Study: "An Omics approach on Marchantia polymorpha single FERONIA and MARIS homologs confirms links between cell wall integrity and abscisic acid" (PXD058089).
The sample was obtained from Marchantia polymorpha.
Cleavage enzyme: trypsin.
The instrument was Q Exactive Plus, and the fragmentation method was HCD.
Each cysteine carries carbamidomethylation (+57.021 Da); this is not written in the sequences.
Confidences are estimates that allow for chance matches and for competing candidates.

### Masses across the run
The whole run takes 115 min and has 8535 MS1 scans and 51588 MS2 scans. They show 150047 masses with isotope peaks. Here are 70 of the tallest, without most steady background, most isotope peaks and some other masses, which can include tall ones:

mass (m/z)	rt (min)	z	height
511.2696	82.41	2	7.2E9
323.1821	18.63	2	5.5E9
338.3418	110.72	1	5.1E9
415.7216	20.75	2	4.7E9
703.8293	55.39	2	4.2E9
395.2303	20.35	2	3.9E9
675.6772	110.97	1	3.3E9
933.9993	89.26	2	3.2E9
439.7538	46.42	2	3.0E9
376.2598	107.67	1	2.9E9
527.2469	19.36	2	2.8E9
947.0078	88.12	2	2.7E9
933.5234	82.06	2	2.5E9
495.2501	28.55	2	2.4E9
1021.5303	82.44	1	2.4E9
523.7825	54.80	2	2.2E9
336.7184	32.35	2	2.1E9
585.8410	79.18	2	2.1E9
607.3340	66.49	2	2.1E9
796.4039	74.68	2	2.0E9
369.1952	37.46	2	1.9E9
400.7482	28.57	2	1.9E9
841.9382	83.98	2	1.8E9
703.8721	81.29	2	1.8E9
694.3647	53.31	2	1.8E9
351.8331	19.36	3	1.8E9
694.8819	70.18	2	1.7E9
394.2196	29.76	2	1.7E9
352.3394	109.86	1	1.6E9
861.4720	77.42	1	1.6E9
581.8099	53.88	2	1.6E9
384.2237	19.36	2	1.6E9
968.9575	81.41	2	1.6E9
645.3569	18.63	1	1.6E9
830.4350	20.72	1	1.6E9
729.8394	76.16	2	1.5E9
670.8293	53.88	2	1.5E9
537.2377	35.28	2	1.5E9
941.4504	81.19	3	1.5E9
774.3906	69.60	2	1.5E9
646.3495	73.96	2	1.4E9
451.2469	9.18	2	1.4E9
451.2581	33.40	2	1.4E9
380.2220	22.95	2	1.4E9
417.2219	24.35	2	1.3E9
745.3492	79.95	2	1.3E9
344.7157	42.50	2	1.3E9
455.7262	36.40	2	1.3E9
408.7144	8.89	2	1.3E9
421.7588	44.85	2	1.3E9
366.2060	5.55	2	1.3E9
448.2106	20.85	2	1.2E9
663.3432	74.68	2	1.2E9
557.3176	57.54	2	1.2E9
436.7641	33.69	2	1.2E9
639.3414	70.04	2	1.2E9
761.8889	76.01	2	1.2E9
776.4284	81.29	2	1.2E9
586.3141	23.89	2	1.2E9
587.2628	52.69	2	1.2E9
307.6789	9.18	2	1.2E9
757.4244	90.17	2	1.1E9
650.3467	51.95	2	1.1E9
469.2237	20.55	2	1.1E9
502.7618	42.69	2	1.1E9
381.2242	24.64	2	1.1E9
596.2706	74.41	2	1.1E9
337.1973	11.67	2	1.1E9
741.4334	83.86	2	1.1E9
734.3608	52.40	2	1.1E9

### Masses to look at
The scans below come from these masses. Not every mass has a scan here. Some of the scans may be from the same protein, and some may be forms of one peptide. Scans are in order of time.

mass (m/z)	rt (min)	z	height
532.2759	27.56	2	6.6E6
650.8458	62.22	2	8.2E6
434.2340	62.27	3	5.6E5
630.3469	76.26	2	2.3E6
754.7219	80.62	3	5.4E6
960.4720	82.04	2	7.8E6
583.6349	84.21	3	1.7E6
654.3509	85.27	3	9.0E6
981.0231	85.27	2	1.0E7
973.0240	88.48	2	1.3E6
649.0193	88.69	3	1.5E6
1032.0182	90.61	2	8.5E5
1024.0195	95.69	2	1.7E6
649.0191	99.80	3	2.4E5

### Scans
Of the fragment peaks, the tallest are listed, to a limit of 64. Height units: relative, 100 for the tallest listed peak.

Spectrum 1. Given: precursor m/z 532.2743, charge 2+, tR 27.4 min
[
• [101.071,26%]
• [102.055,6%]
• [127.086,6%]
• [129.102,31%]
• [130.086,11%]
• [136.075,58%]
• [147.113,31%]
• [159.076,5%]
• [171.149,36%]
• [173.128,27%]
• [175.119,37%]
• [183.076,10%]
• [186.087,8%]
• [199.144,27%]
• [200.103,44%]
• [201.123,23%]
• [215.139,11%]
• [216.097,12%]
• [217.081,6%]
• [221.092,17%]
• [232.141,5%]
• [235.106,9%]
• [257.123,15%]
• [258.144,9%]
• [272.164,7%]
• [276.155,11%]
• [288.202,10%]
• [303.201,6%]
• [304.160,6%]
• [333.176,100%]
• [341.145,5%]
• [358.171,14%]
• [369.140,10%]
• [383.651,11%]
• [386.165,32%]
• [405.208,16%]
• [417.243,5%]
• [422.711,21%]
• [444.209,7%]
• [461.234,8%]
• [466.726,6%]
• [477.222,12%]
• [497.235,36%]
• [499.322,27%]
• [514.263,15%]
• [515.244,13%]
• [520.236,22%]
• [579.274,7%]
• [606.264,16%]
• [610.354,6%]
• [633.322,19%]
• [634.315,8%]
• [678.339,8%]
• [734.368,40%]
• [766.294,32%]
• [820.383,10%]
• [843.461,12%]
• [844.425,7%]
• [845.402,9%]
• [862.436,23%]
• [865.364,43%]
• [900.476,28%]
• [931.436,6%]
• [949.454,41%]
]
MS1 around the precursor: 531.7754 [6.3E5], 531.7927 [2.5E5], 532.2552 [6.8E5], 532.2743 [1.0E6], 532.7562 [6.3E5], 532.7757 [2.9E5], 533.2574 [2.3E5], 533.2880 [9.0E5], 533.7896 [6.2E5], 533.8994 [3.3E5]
Interpretation: YGSEQPVGVK 85%; alternatively anything else 15%
From: Endonuclease I (AXG93_3582s1100, A0A176W0V0)
Annotated peaks: 101.071 = immonium Q, 102.055 = immonium E, 129.102 = y1-H2O, 130.086 = y1-NH3, 136.075 = immonium Y, 147.113 = y1, 221.092 = b2, 303.201 = y3, 499.322 = y5, 610.354 = y6-NH3, 843.461 = y8, 900.476 = y9
Probably mixed in: ISQTLDTER, 2+, precursor 531.77. Ions: 175.119 = y1, 201.123 = b2, 304.160 = y2, 405.208 = y3, 520.236 = y4, 633.322 = y5, 734.368 = y6, 949.454 = y8

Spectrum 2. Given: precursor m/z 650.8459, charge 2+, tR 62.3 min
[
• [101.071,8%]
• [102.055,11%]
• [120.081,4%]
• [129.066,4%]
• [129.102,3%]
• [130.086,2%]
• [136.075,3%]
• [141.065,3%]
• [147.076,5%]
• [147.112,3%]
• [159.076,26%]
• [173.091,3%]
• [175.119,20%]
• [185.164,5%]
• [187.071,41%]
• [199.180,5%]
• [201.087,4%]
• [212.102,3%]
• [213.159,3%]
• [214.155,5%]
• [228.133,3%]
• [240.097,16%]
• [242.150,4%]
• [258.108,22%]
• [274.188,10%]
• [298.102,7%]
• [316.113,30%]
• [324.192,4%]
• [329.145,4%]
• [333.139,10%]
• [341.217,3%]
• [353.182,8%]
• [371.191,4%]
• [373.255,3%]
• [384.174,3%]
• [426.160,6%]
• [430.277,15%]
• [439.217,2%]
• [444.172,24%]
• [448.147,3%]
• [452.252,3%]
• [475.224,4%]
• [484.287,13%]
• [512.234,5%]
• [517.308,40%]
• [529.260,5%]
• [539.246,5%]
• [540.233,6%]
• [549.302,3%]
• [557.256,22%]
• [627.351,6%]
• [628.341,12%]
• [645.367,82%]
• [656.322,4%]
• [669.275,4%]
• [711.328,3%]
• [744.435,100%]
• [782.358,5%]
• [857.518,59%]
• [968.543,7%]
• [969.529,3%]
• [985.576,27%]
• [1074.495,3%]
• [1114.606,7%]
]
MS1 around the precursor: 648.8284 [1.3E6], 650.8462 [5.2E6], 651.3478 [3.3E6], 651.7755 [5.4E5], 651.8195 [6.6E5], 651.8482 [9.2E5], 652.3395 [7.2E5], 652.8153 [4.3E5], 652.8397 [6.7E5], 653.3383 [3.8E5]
Interpretation: DAEQLVQSGVVR 99%
From: Rhodanese domain-containing protein (AXG93_4689s1200, A0A176WL94)
Annotated peaks: 101.071 = immonium Q, 102.055 = immonium E, 159.076 = a2, 173.091 = internal AE-CO, 175.119 = y1, 185.164 = internal LV-CO, 187.071 = b2, 201.087 = internal AE, 213.159 = internal LV, 214.155 = internal QL-CO, 228.133 = internal VQ, 240.097 = internal EQ-H2O, 242.150 = internal QL, 258.108 = internal EQ, 274.188 = y2, 298.102 = b3-H2O, 316.113 = b3, 329.145 = internal AEQ, 341.217 = internal QLV, 353.182 = internal EQL-H2O, 371.191 = internal EQL, 373.255 = y3, 426.160 = b4-H2O, 430.277 = y4, 444.172 = b4, 484.287 = y9-H2O(2+), 517.308 = y5, 529.260 = a5, 539.246 = b5-H2O, 540.233 = b5-NH3, 549.302 = y10-NH3(2+), 557.256 = b5, 627.351 = y6-H2O, 628.341 = y6-NH3, 645.367 = y6, 656.322 = b6, 744.435 = y7, 857.518 = y8, 968.543 = y9-NH3, 985.576 = y9

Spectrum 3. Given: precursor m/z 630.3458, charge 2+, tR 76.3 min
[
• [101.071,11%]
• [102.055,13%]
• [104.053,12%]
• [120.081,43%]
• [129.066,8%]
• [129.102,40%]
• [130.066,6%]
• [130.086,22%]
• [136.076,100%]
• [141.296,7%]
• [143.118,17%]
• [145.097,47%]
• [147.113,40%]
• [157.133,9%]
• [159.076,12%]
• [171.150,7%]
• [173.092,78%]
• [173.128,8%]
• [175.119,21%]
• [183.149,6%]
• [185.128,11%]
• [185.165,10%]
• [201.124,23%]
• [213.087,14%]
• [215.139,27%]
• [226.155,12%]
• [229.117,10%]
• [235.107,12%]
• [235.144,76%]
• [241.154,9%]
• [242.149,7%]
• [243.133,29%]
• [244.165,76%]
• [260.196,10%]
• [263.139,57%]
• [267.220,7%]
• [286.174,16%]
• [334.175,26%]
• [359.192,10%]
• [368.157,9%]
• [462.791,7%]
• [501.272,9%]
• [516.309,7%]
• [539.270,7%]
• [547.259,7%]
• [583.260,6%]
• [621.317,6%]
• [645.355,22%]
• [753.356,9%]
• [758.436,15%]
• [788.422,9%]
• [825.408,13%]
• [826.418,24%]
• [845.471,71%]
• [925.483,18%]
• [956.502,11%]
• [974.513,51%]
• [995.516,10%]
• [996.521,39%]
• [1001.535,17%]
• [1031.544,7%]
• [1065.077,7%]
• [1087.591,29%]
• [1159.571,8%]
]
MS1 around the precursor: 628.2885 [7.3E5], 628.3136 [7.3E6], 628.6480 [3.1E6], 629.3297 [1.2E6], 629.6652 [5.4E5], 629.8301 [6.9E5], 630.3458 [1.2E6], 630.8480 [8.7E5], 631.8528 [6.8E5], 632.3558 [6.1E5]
Interpretation: TALESIEQQLK 99%
From: RING-type E3 ubiquitin transferase (AXG93_2318s1000, A0A176VN66)
Annotated peaks: 101.071 = immonium Q, 102.055 = immonium E, 129.102 = y1-H2O, 130.086 = y1-NH3, 145.097 = a2, 147.113 = y1, 173.092 = b2, 260.196 = y2, 286.174 = b3, 516.309 = y4, 645.355 = y5, 758.436 = y6, 845.471 = y7, 956.502 = y8-H2O, 974.513 = y8, 1087.591 = y9

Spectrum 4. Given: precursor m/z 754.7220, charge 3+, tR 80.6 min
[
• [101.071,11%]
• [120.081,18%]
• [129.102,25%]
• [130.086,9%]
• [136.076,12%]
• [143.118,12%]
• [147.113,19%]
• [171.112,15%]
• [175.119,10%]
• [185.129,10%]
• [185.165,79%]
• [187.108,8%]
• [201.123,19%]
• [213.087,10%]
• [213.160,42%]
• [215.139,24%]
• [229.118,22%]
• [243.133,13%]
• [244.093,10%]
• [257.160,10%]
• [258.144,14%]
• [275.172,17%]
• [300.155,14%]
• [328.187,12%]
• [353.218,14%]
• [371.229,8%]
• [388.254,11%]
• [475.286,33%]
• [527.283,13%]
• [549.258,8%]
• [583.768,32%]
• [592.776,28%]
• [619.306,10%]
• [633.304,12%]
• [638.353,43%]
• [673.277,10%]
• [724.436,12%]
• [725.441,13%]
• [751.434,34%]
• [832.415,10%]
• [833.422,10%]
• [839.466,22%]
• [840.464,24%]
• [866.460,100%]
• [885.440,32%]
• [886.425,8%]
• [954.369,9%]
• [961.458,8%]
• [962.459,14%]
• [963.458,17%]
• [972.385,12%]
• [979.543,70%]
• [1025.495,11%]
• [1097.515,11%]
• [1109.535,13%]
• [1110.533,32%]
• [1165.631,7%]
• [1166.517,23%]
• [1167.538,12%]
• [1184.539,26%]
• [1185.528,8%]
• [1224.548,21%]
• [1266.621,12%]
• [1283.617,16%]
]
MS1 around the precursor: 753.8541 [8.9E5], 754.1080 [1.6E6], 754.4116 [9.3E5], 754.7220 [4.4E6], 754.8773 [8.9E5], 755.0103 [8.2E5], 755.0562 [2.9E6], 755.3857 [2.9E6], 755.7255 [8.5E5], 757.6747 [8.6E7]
Interpretation: VLDQAKDDPDSVIDIYSLQK 99%
From: Endonuclease I (AXG93_3582s1100, A0A176W0V0)
Annotated peaks: 101.071 = immonium Q, 129.102 = y1-H2O, 130.086 = y1-NH3, 136.076 = immonium Y, 147.113 = y1, 185.165 = a2, 187.108 = internal SV, 201.123 = internal SL, 213.087 = internal DP, 213.160 = b2, 229.118 = internal LD, 244.093 = internal DQ, 257.160 = y2-H2O, 258.144 = y2-NH3, 275.172 = y2, 328.187 = b3, 371.229 = y3-NH3, 388.254 = y3, 475.286 = y4, 527.283 = b5, 549.258 = b10(2+), 583.768 = b11-H2O(2+), 592.776 = b11(2+), 633.304 = b12-H2O(2+), 638.353 = y5, 751.434 = y6, 866.460 = y7, 979.543 = y8, 1025.495 = y18(2+), 1097.515 = b10, 1184.539 = b11, 1283.617 = b12

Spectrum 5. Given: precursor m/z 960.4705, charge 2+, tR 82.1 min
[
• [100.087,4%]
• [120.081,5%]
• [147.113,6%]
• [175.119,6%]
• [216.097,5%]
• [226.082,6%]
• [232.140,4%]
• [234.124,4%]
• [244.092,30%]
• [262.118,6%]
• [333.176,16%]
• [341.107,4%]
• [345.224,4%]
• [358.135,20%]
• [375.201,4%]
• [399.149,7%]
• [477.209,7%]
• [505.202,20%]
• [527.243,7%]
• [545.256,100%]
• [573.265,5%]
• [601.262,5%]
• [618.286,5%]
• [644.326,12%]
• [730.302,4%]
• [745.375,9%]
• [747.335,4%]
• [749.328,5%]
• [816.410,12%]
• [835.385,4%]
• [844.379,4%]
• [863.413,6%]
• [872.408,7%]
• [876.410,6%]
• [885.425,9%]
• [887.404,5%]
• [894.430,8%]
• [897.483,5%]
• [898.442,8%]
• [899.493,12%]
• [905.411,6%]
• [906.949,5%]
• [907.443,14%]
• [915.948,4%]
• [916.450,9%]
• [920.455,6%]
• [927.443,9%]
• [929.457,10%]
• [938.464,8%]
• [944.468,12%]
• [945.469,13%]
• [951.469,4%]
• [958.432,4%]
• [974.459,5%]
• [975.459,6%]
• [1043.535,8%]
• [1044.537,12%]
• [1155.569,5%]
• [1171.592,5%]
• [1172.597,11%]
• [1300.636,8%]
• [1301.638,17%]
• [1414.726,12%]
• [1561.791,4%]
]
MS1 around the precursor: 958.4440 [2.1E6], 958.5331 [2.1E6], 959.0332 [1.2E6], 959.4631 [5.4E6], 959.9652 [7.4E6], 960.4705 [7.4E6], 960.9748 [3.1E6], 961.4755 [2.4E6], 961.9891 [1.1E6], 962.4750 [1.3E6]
Interpretation: NENFLEQVQATVPDGEK at M+2 99%
From: Rhodanese domain-containing protein (AXG93_4689s1200, A0A176WL94)
Annotated peaks: 120.081 = immonium F, 147.113 = y1, 216.097 = a2, 226.082 = b2-H2O, 234.124 = internal NF-CO, 244.092 = b2, 262.118 = internal NF, 333.176 = y3, 341.107 = b3-NH3, 358.135 = b3, 375.201 = internal NFL, 399.149 = internal PDGE, 477.209 = a4, 505.202 = b4, 527.243 = y5-H2O, 545.256 = y5, 601.262 = b5-NH3, 618.286 = b5, 644.326 = y6, 730.302 = b6-NH3, 745.375 = y7, 747.335 = b6, 816.410 = y8, 927.443 = y9-NH3, 944.468 = y9, 945.469 = y9 iso1, 974.459 = b8, 975.459 = b8 iso1, 1043.535 = y10, 1044.537 = y10 iso1, 1171.592 = y11, 1172.597 = y11 iso1, 1300.636 = y12, 1301.638 = y12 iso1

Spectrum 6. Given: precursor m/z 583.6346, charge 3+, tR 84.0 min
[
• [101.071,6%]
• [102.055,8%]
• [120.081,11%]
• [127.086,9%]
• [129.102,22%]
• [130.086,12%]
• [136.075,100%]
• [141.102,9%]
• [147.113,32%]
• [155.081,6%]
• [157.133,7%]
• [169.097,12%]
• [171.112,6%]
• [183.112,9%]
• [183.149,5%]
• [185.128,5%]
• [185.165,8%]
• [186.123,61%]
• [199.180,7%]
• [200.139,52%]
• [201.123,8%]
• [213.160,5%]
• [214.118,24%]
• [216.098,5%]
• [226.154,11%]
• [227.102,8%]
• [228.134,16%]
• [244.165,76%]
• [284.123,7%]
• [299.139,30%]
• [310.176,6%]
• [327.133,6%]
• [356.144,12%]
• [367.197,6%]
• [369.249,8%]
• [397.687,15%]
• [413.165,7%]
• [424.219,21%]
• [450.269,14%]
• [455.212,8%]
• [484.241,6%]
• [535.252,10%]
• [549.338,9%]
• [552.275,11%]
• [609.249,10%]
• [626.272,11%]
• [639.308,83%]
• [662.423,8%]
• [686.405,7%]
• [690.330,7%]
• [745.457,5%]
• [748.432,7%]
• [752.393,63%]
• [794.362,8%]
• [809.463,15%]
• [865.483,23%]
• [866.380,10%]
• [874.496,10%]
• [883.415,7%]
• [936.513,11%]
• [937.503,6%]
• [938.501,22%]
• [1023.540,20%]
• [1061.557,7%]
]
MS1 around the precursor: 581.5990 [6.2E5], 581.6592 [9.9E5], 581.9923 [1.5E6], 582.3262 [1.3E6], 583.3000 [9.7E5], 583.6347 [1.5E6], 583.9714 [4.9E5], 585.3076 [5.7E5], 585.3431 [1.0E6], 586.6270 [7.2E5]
Interpretation: NVGPEEVSALLSQGGYK at M+1 99%
From: Rhodanese domain-containing protein (AXG93_4689s1200, A0A176WL94)
Annotated peaks: 101.071 = immonium Q, 102.055 = immonium E, 127.086 = internal GP-CO, 129.102 = y1-H2O, 130.086 = y1-NH3, 136.075 = immonium Y, 147.113 = y1, 155.081 = internal GP, 157.133 = internal AL-CO, 183.112 = internal LS-H2O, 185.128 = internal AL, 186.123 = a2, 201.123 = internal LS, 214.118 = b2, 216.098 = internal SQ, 227.102 = internal PE, 284.123 = internal GPE, 310.176 = y2, 356.144 = internal PEE, 367.197 = y3, 413.165 = internal GPEE, 424.219 = y4, 455.212 = internal PEEV, 535.252 = y5-NH3, 552.275 = y5, 609.249 = b6-NH3, 626.272 = b6, 639.308 = y6, 752.393 = y7, 794.362 = b8-H2O, 865.483 = y8, 866.380 = b9-NH3, 883.415 = b9, 936.513 = y9, 1023.540 = y10

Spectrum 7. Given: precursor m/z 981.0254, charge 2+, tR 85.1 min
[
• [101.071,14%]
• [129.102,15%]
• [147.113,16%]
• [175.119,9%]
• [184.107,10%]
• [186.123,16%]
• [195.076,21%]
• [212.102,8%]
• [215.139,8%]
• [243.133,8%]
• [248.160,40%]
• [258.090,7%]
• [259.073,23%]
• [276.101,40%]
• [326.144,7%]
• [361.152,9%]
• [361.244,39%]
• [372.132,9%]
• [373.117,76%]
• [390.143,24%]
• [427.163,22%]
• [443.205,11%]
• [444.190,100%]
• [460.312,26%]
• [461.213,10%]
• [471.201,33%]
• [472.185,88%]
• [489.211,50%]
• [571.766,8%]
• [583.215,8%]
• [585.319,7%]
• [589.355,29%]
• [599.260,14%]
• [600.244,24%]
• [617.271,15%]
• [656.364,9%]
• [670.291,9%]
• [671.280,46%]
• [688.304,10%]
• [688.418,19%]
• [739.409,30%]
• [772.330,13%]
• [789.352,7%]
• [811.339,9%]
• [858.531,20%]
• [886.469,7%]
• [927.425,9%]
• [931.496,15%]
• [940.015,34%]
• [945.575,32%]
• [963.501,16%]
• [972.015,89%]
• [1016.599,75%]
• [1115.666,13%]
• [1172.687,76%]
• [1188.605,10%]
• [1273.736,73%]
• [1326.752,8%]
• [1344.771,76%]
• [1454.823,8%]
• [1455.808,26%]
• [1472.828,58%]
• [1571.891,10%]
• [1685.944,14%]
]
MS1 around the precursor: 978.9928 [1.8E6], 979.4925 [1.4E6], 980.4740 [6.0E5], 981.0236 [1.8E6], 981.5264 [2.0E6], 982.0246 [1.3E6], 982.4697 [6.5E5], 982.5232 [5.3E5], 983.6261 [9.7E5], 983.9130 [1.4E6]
Interpretation: QM[Oxidation]NVQATGVASGLVEVITK 99%
From: Uncharacterized protein (AXG93_93s1490, A0A176WSB2)
Annotated peaks: 101.071 = a1, 129.102 = y1-H2O, 147.113 = y1, 212.102 = b2-CH4SO, 215.139 = internal IT, 248.160 = y2, 258.090 = b2-H2O, 259.073 = b2-NH3, 276.101 = b2, 326.144 = b3-CH4SO, 361.152 = internal M[Oxidation]NV, 361.244 = y3, 372.132 = b3-H2O, 373.117 = b3-NH3, 390.143 = b3, 460.312 = y4, 461.213 = a4, 471.201 = b4-H2O, 472.185 = b4-NH3, 489.211 = b4, 589.355 = y5, 599.260 = b5-H2O, 600.244 = b5-NH3, 617.271 = b5, 670.291 = b6-H2O, 671.280 = b6-NH3, 688.304 = b6, 688.418 = y6, 772.330 = b7-NH3, 789.352 = b7, 858.531 = y8, 927.425 = b9-H2O, 972.015 = precursor-H2O(2+), 1016.599 = y10, 1115.666 = y11, 1172.687 = y12, 1273.736 = y13, 1326.752 = y14-H2O, 1344.771 = y14, 1454.823 = y15-H2O, 1455.808 = y15-NH3, 1472.828 = y15, 1571.891 = y16, 1685.944 = y17

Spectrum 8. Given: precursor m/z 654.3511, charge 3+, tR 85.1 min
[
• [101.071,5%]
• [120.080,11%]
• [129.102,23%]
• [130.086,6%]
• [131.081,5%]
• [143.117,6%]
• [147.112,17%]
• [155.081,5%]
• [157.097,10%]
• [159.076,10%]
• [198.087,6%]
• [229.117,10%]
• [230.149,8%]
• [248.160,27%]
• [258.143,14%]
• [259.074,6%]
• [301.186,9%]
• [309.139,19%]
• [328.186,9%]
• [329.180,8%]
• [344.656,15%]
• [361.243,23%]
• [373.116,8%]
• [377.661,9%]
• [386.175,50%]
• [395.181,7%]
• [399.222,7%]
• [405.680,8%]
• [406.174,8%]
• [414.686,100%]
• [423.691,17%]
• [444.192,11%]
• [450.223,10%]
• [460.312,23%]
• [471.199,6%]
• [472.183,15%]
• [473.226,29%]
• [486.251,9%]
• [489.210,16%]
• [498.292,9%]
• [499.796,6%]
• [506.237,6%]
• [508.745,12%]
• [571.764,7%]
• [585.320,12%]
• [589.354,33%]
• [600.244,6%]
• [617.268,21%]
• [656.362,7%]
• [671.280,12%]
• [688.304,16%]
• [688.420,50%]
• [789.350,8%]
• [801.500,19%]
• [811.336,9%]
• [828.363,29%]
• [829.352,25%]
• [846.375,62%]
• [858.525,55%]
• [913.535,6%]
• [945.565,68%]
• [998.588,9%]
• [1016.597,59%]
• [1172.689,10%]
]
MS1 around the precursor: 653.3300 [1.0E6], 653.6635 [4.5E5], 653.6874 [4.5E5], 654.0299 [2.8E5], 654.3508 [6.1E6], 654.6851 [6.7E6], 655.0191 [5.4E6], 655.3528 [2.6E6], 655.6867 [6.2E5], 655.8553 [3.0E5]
Same neutral mass as scan 7, in a different charge state and at about the same time. Recurring here: that scan's y2, y3, y4, y5, y6, y8, y10 and y12.
Interpretation: QM[Oxidation]NVQATGVASGLVEVITK 99%
From: Uncharacterized protein (AXG93_93s1490, A0A176WSB2)
Annotated peaks: 101.071 = a1, 129.102 = y1-H2O, 130.086 = y1-NH3, 131.081 = internal TG-CO, 147.112 = y1, 157.097 = internal GV, 159.076 = internal TG, 229.117 = internal VE, 230.149 = y2-H2O, 248.160 = y2, 258.143 = internal TGV, 259.074 = b2-NH3, 328.186 = internal VEV, 329.180 = internal ATGV, 361.243 = y3, 373.116 = b3-NH3, 399.222 = internal GLVE, 460.312 = y4, 471.199 = b4-H2O, 472.183 = b4-NH3, 489.210 = b4, 499.796 = y10-H2O(2+), 589.354 = y5, 600.244 = b5-NH3, 617.268 = b5, 671.280 = b6-NH3, 688.304 = b6, 688.420 = y6, 789.350 = b7, 801.500 = y7, 828.363 = b8-H2O, 829.352 = b8-NH3, 846.375 = b8, 858.525 = y8, 945.565 = y9, 998.588 = y10-H2O, 1016.597 = y10, 1172.689 = y12

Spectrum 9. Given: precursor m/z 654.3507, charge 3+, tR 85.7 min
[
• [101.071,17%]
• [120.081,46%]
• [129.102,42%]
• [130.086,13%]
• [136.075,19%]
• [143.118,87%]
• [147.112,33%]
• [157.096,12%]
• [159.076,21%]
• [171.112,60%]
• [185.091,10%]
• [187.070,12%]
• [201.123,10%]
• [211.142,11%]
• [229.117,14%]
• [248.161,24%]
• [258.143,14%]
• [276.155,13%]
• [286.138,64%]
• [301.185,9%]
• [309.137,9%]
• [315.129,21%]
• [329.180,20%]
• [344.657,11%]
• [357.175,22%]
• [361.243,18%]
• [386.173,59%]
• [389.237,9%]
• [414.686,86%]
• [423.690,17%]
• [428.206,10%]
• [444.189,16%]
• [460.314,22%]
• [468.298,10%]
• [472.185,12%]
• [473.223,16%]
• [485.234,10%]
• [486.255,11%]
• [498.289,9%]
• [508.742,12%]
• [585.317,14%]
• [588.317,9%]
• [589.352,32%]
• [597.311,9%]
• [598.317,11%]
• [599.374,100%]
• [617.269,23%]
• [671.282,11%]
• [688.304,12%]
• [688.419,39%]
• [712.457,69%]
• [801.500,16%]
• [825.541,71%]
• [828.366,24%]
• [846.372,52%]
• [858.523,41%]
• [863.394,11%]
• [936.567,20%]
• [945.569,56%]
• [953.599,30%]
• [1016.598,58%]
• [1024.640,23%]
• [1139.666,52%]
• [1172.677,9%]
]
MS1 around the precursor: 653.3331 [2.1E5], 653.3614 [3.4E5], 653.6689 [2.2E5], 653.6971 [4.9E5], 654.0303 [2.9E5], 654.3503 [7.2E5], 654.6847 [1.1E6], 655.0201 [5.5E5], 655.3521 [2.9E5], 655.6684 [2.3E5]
Same precursor as scan 8. The peaks in common include that scan's y4, y5, y6, y7, y8, y9, y10 and y12.
Interpretation: QM[Oxidation]NVQATGVASGLVEVITK 99%
From: Uncharacterized protein (AXG93_93s1490, A0A176WSB2)
Annotated peaks: 101.071 = a1, 129.102 = y1-H2O, 130.086 = y1-NH3, 147.112 = y1, 248.161 = y2, 258.143 = internal TGV, 329.180 = internal ATGV, 361.243 = y3, 460.314 = y4, 472.185 = b4-NH3, 589.352 = y5, 617.269 = b5, 671.282 = b6-NH3, 688.304 = b6, 688.419 = y6, 801.500 = y7, 828.366 = b8-H2O, 846.372 = b8, 858.523 = y8, 945.569 = y9, 1016.598 = y10, 1172.677 = y12

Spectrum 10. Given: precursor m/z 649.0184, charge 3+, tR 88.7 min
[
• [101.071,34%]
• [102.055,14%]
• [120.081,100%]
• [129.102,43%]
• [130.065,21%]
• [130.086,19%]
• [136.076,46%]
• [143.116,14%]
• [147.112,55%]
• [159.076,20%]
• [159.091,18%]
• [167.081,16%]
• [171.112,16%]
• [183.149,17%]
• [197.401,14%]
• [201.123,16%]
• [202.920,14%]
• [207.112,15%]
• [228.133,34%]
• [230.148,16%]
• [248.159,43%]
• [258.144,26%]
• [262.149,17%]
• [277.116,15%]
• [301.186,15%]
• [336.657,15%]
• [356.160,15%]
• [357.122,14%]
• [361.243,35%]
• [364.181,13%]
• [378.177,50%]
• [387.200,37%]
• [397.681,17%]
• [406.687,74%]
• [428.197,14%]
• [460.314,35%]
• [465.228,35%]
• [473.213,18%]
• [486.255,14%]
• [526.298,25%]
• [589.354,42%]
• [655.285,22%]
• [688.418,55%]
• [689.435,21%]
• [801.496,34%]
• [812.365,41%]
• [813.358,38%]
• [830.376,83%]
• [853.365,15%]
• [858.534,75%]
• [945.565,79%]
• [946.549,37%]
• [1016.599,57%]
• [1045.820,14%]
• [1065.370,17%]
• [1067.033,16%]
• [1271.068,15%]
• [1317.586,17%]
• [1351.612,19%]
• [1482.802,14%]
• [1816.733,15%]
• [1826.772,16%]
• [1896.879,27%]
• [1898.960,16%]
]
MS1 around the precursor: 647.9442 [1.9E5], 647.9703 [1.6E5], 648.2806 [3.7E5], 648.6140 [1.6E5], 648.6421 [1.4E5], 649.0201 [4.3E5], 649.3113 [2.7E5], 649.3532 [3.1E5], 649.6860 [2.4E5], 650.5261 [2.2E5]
Relative to scan 9, the neutral mass is about 16.00 Da lighter. Recurring here: that scan's y3, y4, y5, y6, y7, y8, y9 and y10. Moved by the same mass: scan 9's b8 to 830.376.
Interpretation: QMNVQATGVASGLVEVITK 99%
From: Uncharacterized protein (AXG93_93s1490, A0A176WSB2)
Annotated peaks: 101.071 = a1, 102.055 = immonium E, 129.102 = y1-H2O, 130.086 = y1-NH3, 143.116 = internal VA-CO, 147.112 = y1, 159.076 = internal TG, 171.112 = internal VA, 228.133 = internal VQ, 230.148 = y2-H2O, 248.159 = y2, 258.144 = internal TGV, 357.122 = b3-NH3, 361.243 = y3, 460.314 = y4, 473.213 = b4, 589.354 = y5, 655.285 = b6-NH3, 688.418 = y6, 801.496 = y7, 812.365 = b8-H2O, 813.358 = b8-NH3, 830.376 = b8, 858.534 = y8, 945.565 = y9, 1016.599 = y10

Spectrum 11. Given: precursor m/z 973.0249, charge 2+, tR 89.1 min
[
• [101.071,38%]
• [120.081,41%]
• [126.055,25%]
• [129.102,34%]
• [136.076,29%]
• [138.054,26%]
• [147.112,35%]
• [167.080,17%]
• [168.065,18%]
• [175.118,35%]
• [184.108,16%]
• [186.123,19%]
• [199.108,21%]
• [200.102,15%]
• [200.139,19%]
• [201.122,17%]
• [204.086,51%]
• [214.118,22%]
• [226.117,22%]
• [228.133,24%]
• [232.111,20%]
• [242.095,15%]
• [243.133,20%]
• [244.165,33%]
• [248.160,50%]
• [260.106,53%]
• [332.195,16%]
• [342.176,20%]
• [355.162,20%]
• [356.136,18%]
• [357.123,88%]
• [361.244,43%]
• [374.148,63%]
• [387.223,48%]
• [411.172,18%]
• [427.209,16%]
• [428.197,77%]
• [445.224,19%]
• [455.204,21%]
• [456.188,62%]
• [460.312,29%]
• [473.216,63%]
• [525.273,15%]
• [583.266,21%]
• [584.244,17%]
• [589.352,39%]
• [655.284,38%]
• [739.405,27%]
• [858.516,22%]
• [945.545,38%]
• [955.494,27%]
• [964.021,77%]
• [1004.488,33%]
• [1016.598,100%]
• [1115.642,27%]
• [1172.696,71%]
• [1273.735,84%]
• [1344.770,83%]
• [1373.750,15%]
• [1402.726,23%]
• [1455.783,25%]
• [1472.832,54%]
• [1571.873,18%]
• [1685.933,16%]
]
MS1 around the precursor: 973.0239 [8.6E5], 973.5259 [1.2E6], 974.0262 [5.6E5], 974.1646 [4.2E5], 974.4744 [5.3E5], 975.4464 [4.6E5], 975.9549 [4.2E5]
Same neutral mass as scan 10, at another charge and at about the same time. Recurring here: scan 10's b4, y1, y2, y3, y4, y5 and y10.
Interpretation: QMNVQATGVASGLVEVITK 99%
From: Uncharacterized protein (AXG93_93s1490, A0A176WSB2)
Annotated peaks: 101.071 = a1, 129.102 = y1-H2O, 147.112 = y1, 186.123 = internal NV-CO, 200.102 = internal QA, 200.139 = internal VQ-CO, 214.118 = internal NV, 228.133 = internal VQ, 232.111 = a2, 242.095 = b2-H2O, 248.160 = y2, 260.106 = b2, 342.176 = internal NVQ, 356.136 = b3-H2O, 357.123 = b3-NH3, 361.244 = y3, 374.148 = b3, 445.224 = a4, 455.204 = b4-H2O, 456.188 = b4-NH3, 460.312 = y4, 473.216 = b4, 583.266 = b5-H2O, 584.244 = b5-NH3, 589.352 = y5, 655.284 = b6-NH3, 964.021 = precursor-H2O(2+), 1016.598 = y10, 1172.696 = y12, 1273.735 = y13, 1344.770 = y14, 1472.832 = y15, 1685.933 = y17

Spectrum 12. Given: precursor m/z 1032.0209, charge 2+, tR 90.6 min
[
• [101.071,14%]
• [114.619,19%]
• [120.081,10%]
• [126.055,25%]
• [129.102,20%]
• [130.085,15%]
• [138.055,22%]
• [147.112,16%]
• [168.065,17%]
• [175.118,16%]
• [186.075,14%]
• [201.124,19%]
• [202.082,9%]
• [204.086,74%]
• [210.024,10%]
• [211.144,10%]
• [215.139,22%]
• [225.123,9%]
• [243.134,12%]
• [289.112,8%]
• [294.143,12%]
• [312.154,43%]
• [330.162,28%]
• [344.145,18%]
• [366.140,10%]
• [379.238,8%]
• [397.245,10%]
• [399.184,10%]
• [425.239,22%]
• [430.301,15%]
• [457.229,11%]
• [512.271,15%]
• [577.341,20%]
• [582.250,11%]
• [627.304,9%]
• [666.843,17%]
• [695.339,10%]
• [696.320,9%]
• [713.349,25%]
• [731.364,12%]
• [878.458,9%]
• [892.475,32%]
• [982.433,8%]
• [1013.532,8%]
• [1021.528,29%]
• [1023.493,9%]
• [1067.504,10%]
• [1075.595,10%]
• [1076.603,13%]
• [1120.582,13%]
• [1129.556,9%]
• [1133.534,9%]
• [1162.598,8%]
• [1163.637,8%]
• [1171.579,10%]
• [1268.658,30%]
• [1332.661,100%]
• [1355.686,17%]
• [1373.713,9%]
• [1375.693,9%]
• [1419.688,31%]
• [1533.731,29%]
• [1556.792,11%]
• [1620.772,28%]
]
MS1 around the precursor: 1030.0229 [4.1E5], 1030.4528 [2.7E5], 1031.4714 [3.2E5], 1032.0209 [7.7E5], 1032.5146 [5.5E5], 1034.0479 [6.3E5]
Interpretation: ELSLSNSPDVESEVM[Oxidation]GLLK 90%
From: Endonuclease I (AXG93_3582s1100, A0A176W0V0)
Annotated peaks: 129.102 = y1-H2O, 130.085 = y1-NH3, 147.112 = y1, 201.124 = internal LS, 202.082 = internal SN, 215.139 = a2, 225.123 = b2-H2O, 243.134 = b2, 289.112 = internal SNS, 312.154 = b3-H2O, 330.162 = b3, 344.145 = internal DVE, 399.184 = internal SPDV, 425.239 = b4-H2O, 430.301 = y4, 512.271 = b5-H2O, 577.341 = y5, 627.304 = b6-NH3, 666.843 = y12(2+), 713.349 = b7-H2O, 731.364 = b7, 892.475 = y8, 1021.528 = y9, 1023.493 = precursor-NH3(2+), 1120.582 = y10, 1332.661 = y12, 1419.688 = y13, 1533.731 = y14, 1620.772 = y15

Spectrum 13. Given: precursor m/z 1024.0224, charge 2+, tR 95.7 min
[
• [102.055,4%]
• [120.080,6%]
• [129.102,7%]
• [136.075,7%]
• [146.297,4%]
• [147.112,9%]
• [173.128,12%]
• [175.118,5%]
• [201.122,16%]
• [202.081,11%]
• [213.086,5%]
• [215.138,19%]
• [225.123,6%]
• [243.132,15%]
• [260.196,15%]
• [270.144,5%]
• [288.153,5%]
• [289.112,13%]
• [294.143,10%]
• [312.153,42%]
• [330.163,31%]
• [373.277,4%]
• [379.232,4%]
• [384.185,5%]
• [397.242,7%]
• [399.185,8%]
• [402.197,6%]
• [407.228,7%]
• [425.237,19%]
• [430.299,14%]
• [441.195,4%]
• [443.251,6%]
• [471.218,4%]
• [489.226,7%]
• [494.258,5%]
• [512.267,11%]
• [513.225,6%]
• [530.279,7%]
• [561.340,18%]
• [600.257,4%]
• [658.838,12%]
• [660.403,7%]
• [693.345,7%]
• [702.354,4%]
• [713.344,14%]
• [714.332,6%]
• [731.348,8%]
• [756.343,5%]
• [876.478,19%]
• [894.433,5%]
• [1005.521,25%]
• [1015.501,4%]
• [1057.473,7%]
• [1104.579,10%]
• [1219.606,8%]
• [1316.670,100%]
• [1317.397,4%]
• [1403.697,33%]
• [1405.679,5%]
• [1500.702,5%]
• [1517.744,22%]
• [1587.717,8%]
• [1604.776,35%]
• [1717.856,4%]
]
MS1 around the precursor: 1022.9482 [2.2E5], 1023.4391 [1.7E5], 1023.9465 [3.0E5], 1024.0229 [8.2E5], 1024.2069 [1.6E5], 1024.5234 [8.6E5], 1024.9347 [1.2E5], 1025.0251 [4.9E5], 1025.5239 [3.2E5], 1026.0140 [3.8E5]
Against scan 12, this peptide measures about 16.00 Da lighter. Shared peaks include that scan's b2, b3, b7, y1 and y4. Shifted by that mass: that scan's y5 to 561.340, y8 to 876.478, y9 to 1005.521, y10 to 1104.579, y12 to 1316.670.
Interpretation: ELSLSNSPDVESEVMGLLK 90%
From: Endonuclease I (AXG93_3582s1100, A0A176W0V0)
Annotated peaks: 102.055 = a1, 129.102 = y1-H2O, 147.112 = y1, 173.128 = internal LS-CO, 201.122 = internal LS, 202.081 = internal SN, 213.086 = internal PD, 215.138 = a2, 225.123 = b2-H2O, 243.132 = b2, 260.196 = y2, 270.144 = internal SLS-H2O, 288.153 = internal SLS, 289.112 = internal SNS, 312.153 = b3-H2O, 330.163 = b3, 373.277 = y3, 399.185 = internal SPDV, 402.197 = internal SLSN, 425.237 = b4-H2O, 430.299 = y4, 441.195 = internal PDVE, 443.251 = b4, 494.258 = y9-H2O(2+), 512.267 = b5-H2O, 530.279 = b5, 561.340 = y5, 658.838 = y12(2+), 660.403 = y6, 693.345 = y13-H2O(2+), 702.354 = y13(2+), 713.344 = b7-H2O, 714.332 = b7-NH3, 731.348 = b7, 876.478 = y8, 894.433 = y17-NH3(2+), 1005.521 = y9, 1015.501 = precursor-NH3(2+), 1104.579 = y10, 1219.606 = y11, 1316.670 = y12, 1403.697 = y13, 1500.702 = y14-NH3, 1517.744 = y14, 1604.776 = y15, 1717.856 = y16

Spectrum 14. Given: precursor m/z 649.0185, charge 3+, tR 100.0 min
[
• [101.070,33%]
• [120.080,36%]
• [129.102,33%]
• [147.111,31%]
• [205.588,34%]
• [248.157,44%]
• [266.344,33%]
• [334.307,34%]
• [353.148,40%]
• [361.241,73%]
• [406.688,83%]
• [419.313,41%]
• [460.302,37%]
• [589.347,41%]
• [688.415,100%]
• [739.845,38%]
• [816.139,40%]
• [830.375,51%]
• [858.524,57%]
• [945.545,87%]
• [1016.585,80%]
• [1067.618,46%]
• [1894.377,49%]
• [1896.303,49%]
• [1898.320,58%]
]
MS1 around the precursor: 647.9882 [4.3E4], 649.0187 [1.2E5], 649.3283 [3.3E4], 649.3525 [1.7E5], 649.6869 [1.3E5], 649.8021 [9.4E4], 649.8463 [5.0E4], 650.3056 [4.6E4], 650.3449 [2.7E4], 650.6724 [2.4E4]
Same precursor as scan 10, but 11 min later. Shared peaks include scan 10's y2, y3, y4, y5, y6, y8, y9 and y10.
Interpretation: QMNVQATGVASGLVEVITK 99%
From: Uncharacterized protein (AXG93_93s1490, A0A176WSB2)
Annotated peaks: 101.070 = a1, 129.102 = y1-H2O, 147.111 = y1, 248.157 = y2, 361.241 = y3, 460.302 = y4, 589.347 = y5, 688.415 = y6, 830.375 = b8, 858.524 = y8, 945.545 = y9, 1016.585 = y10

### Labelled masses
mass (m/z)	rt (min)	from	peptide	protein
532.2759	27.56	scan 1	YGSEQPVGVK	Endonuclease I (A0A176W0V0)
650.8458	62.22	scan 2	DAEQLVQSGVVR	Rhodanese domain-containing protein (A0A176WL94)
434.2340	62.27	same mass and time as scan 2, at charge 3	DAEQLVQSGVVR	Rhodanese domain-containing protein (A0A176WL94)
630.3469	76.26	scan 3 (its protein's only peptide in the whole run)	TALESIEQQLK	RING-type E3 ubiquitin transferase (A0A176VN66) (rests on one peptide)
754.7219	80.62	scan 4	VLDQAKDDPDSVIDIYSLQK	Endonuclease I (A0A176W0V0)
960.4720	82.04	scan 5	NENFLEQVQATVPDGEK at M+2	Rhodanese domain-containing protein (A0A176WL94)
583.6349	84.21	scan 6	NVGPEEVSALLSQGGYK at M+1	Rhodanese domain-containing protein (A0A176WL94)
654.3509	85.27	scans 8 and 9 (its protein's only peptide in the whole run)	QM[Oxidation]NVQATGVASGLVEVITK	Uncharacterized protein (A0A176WSB2) (rests on one peptide)
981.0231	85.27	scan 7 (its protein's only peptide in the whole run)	QM[Oxidation]NVQATGVASGLVEVITK	Uncharacterized protein (A0A176WSB2) (rests on one peptide)
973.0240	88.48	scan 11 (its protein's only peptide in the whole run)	QMNVQATGVASGLVEVITK	Uncharacterized protein (A0A176WSB2) (rests on one peptide)
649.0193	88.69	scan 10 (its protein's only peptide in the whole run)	QMNVQATGVASGLVEVITK	Uncharacterized protein (A0A176WSB2) (rests on one peptide)
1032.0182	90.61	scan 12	ELSLSNSPDVESEVM[Oxidation]GLLK	Endonuclease I (A0A176W0V0)
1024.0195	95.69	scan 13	ELSLSNSPDVESEVMGLLK	Endonuclease I (A0A176W0V0)
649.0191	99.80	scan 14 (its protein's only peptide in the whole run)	QMNVQATGVASGLVEVITK	Uncharacterized protein (A0A176WSB2) (rests on one peptide)

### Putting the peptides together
- Scans 1, 4, 12 and 13: 3 peptides of Endonuclease I (AXG93_3582s1100, A0A176W0V0). These scans cover residues 249-268 and 371-399 of its 644 residues.
- Scans 2, 5 and 6: 3 peptides of Rhodanese domain-containing protein (AXG93_4689s1200, A0A176WL94). These scans cover residues 72-100 and 157-173 of its 261 residues.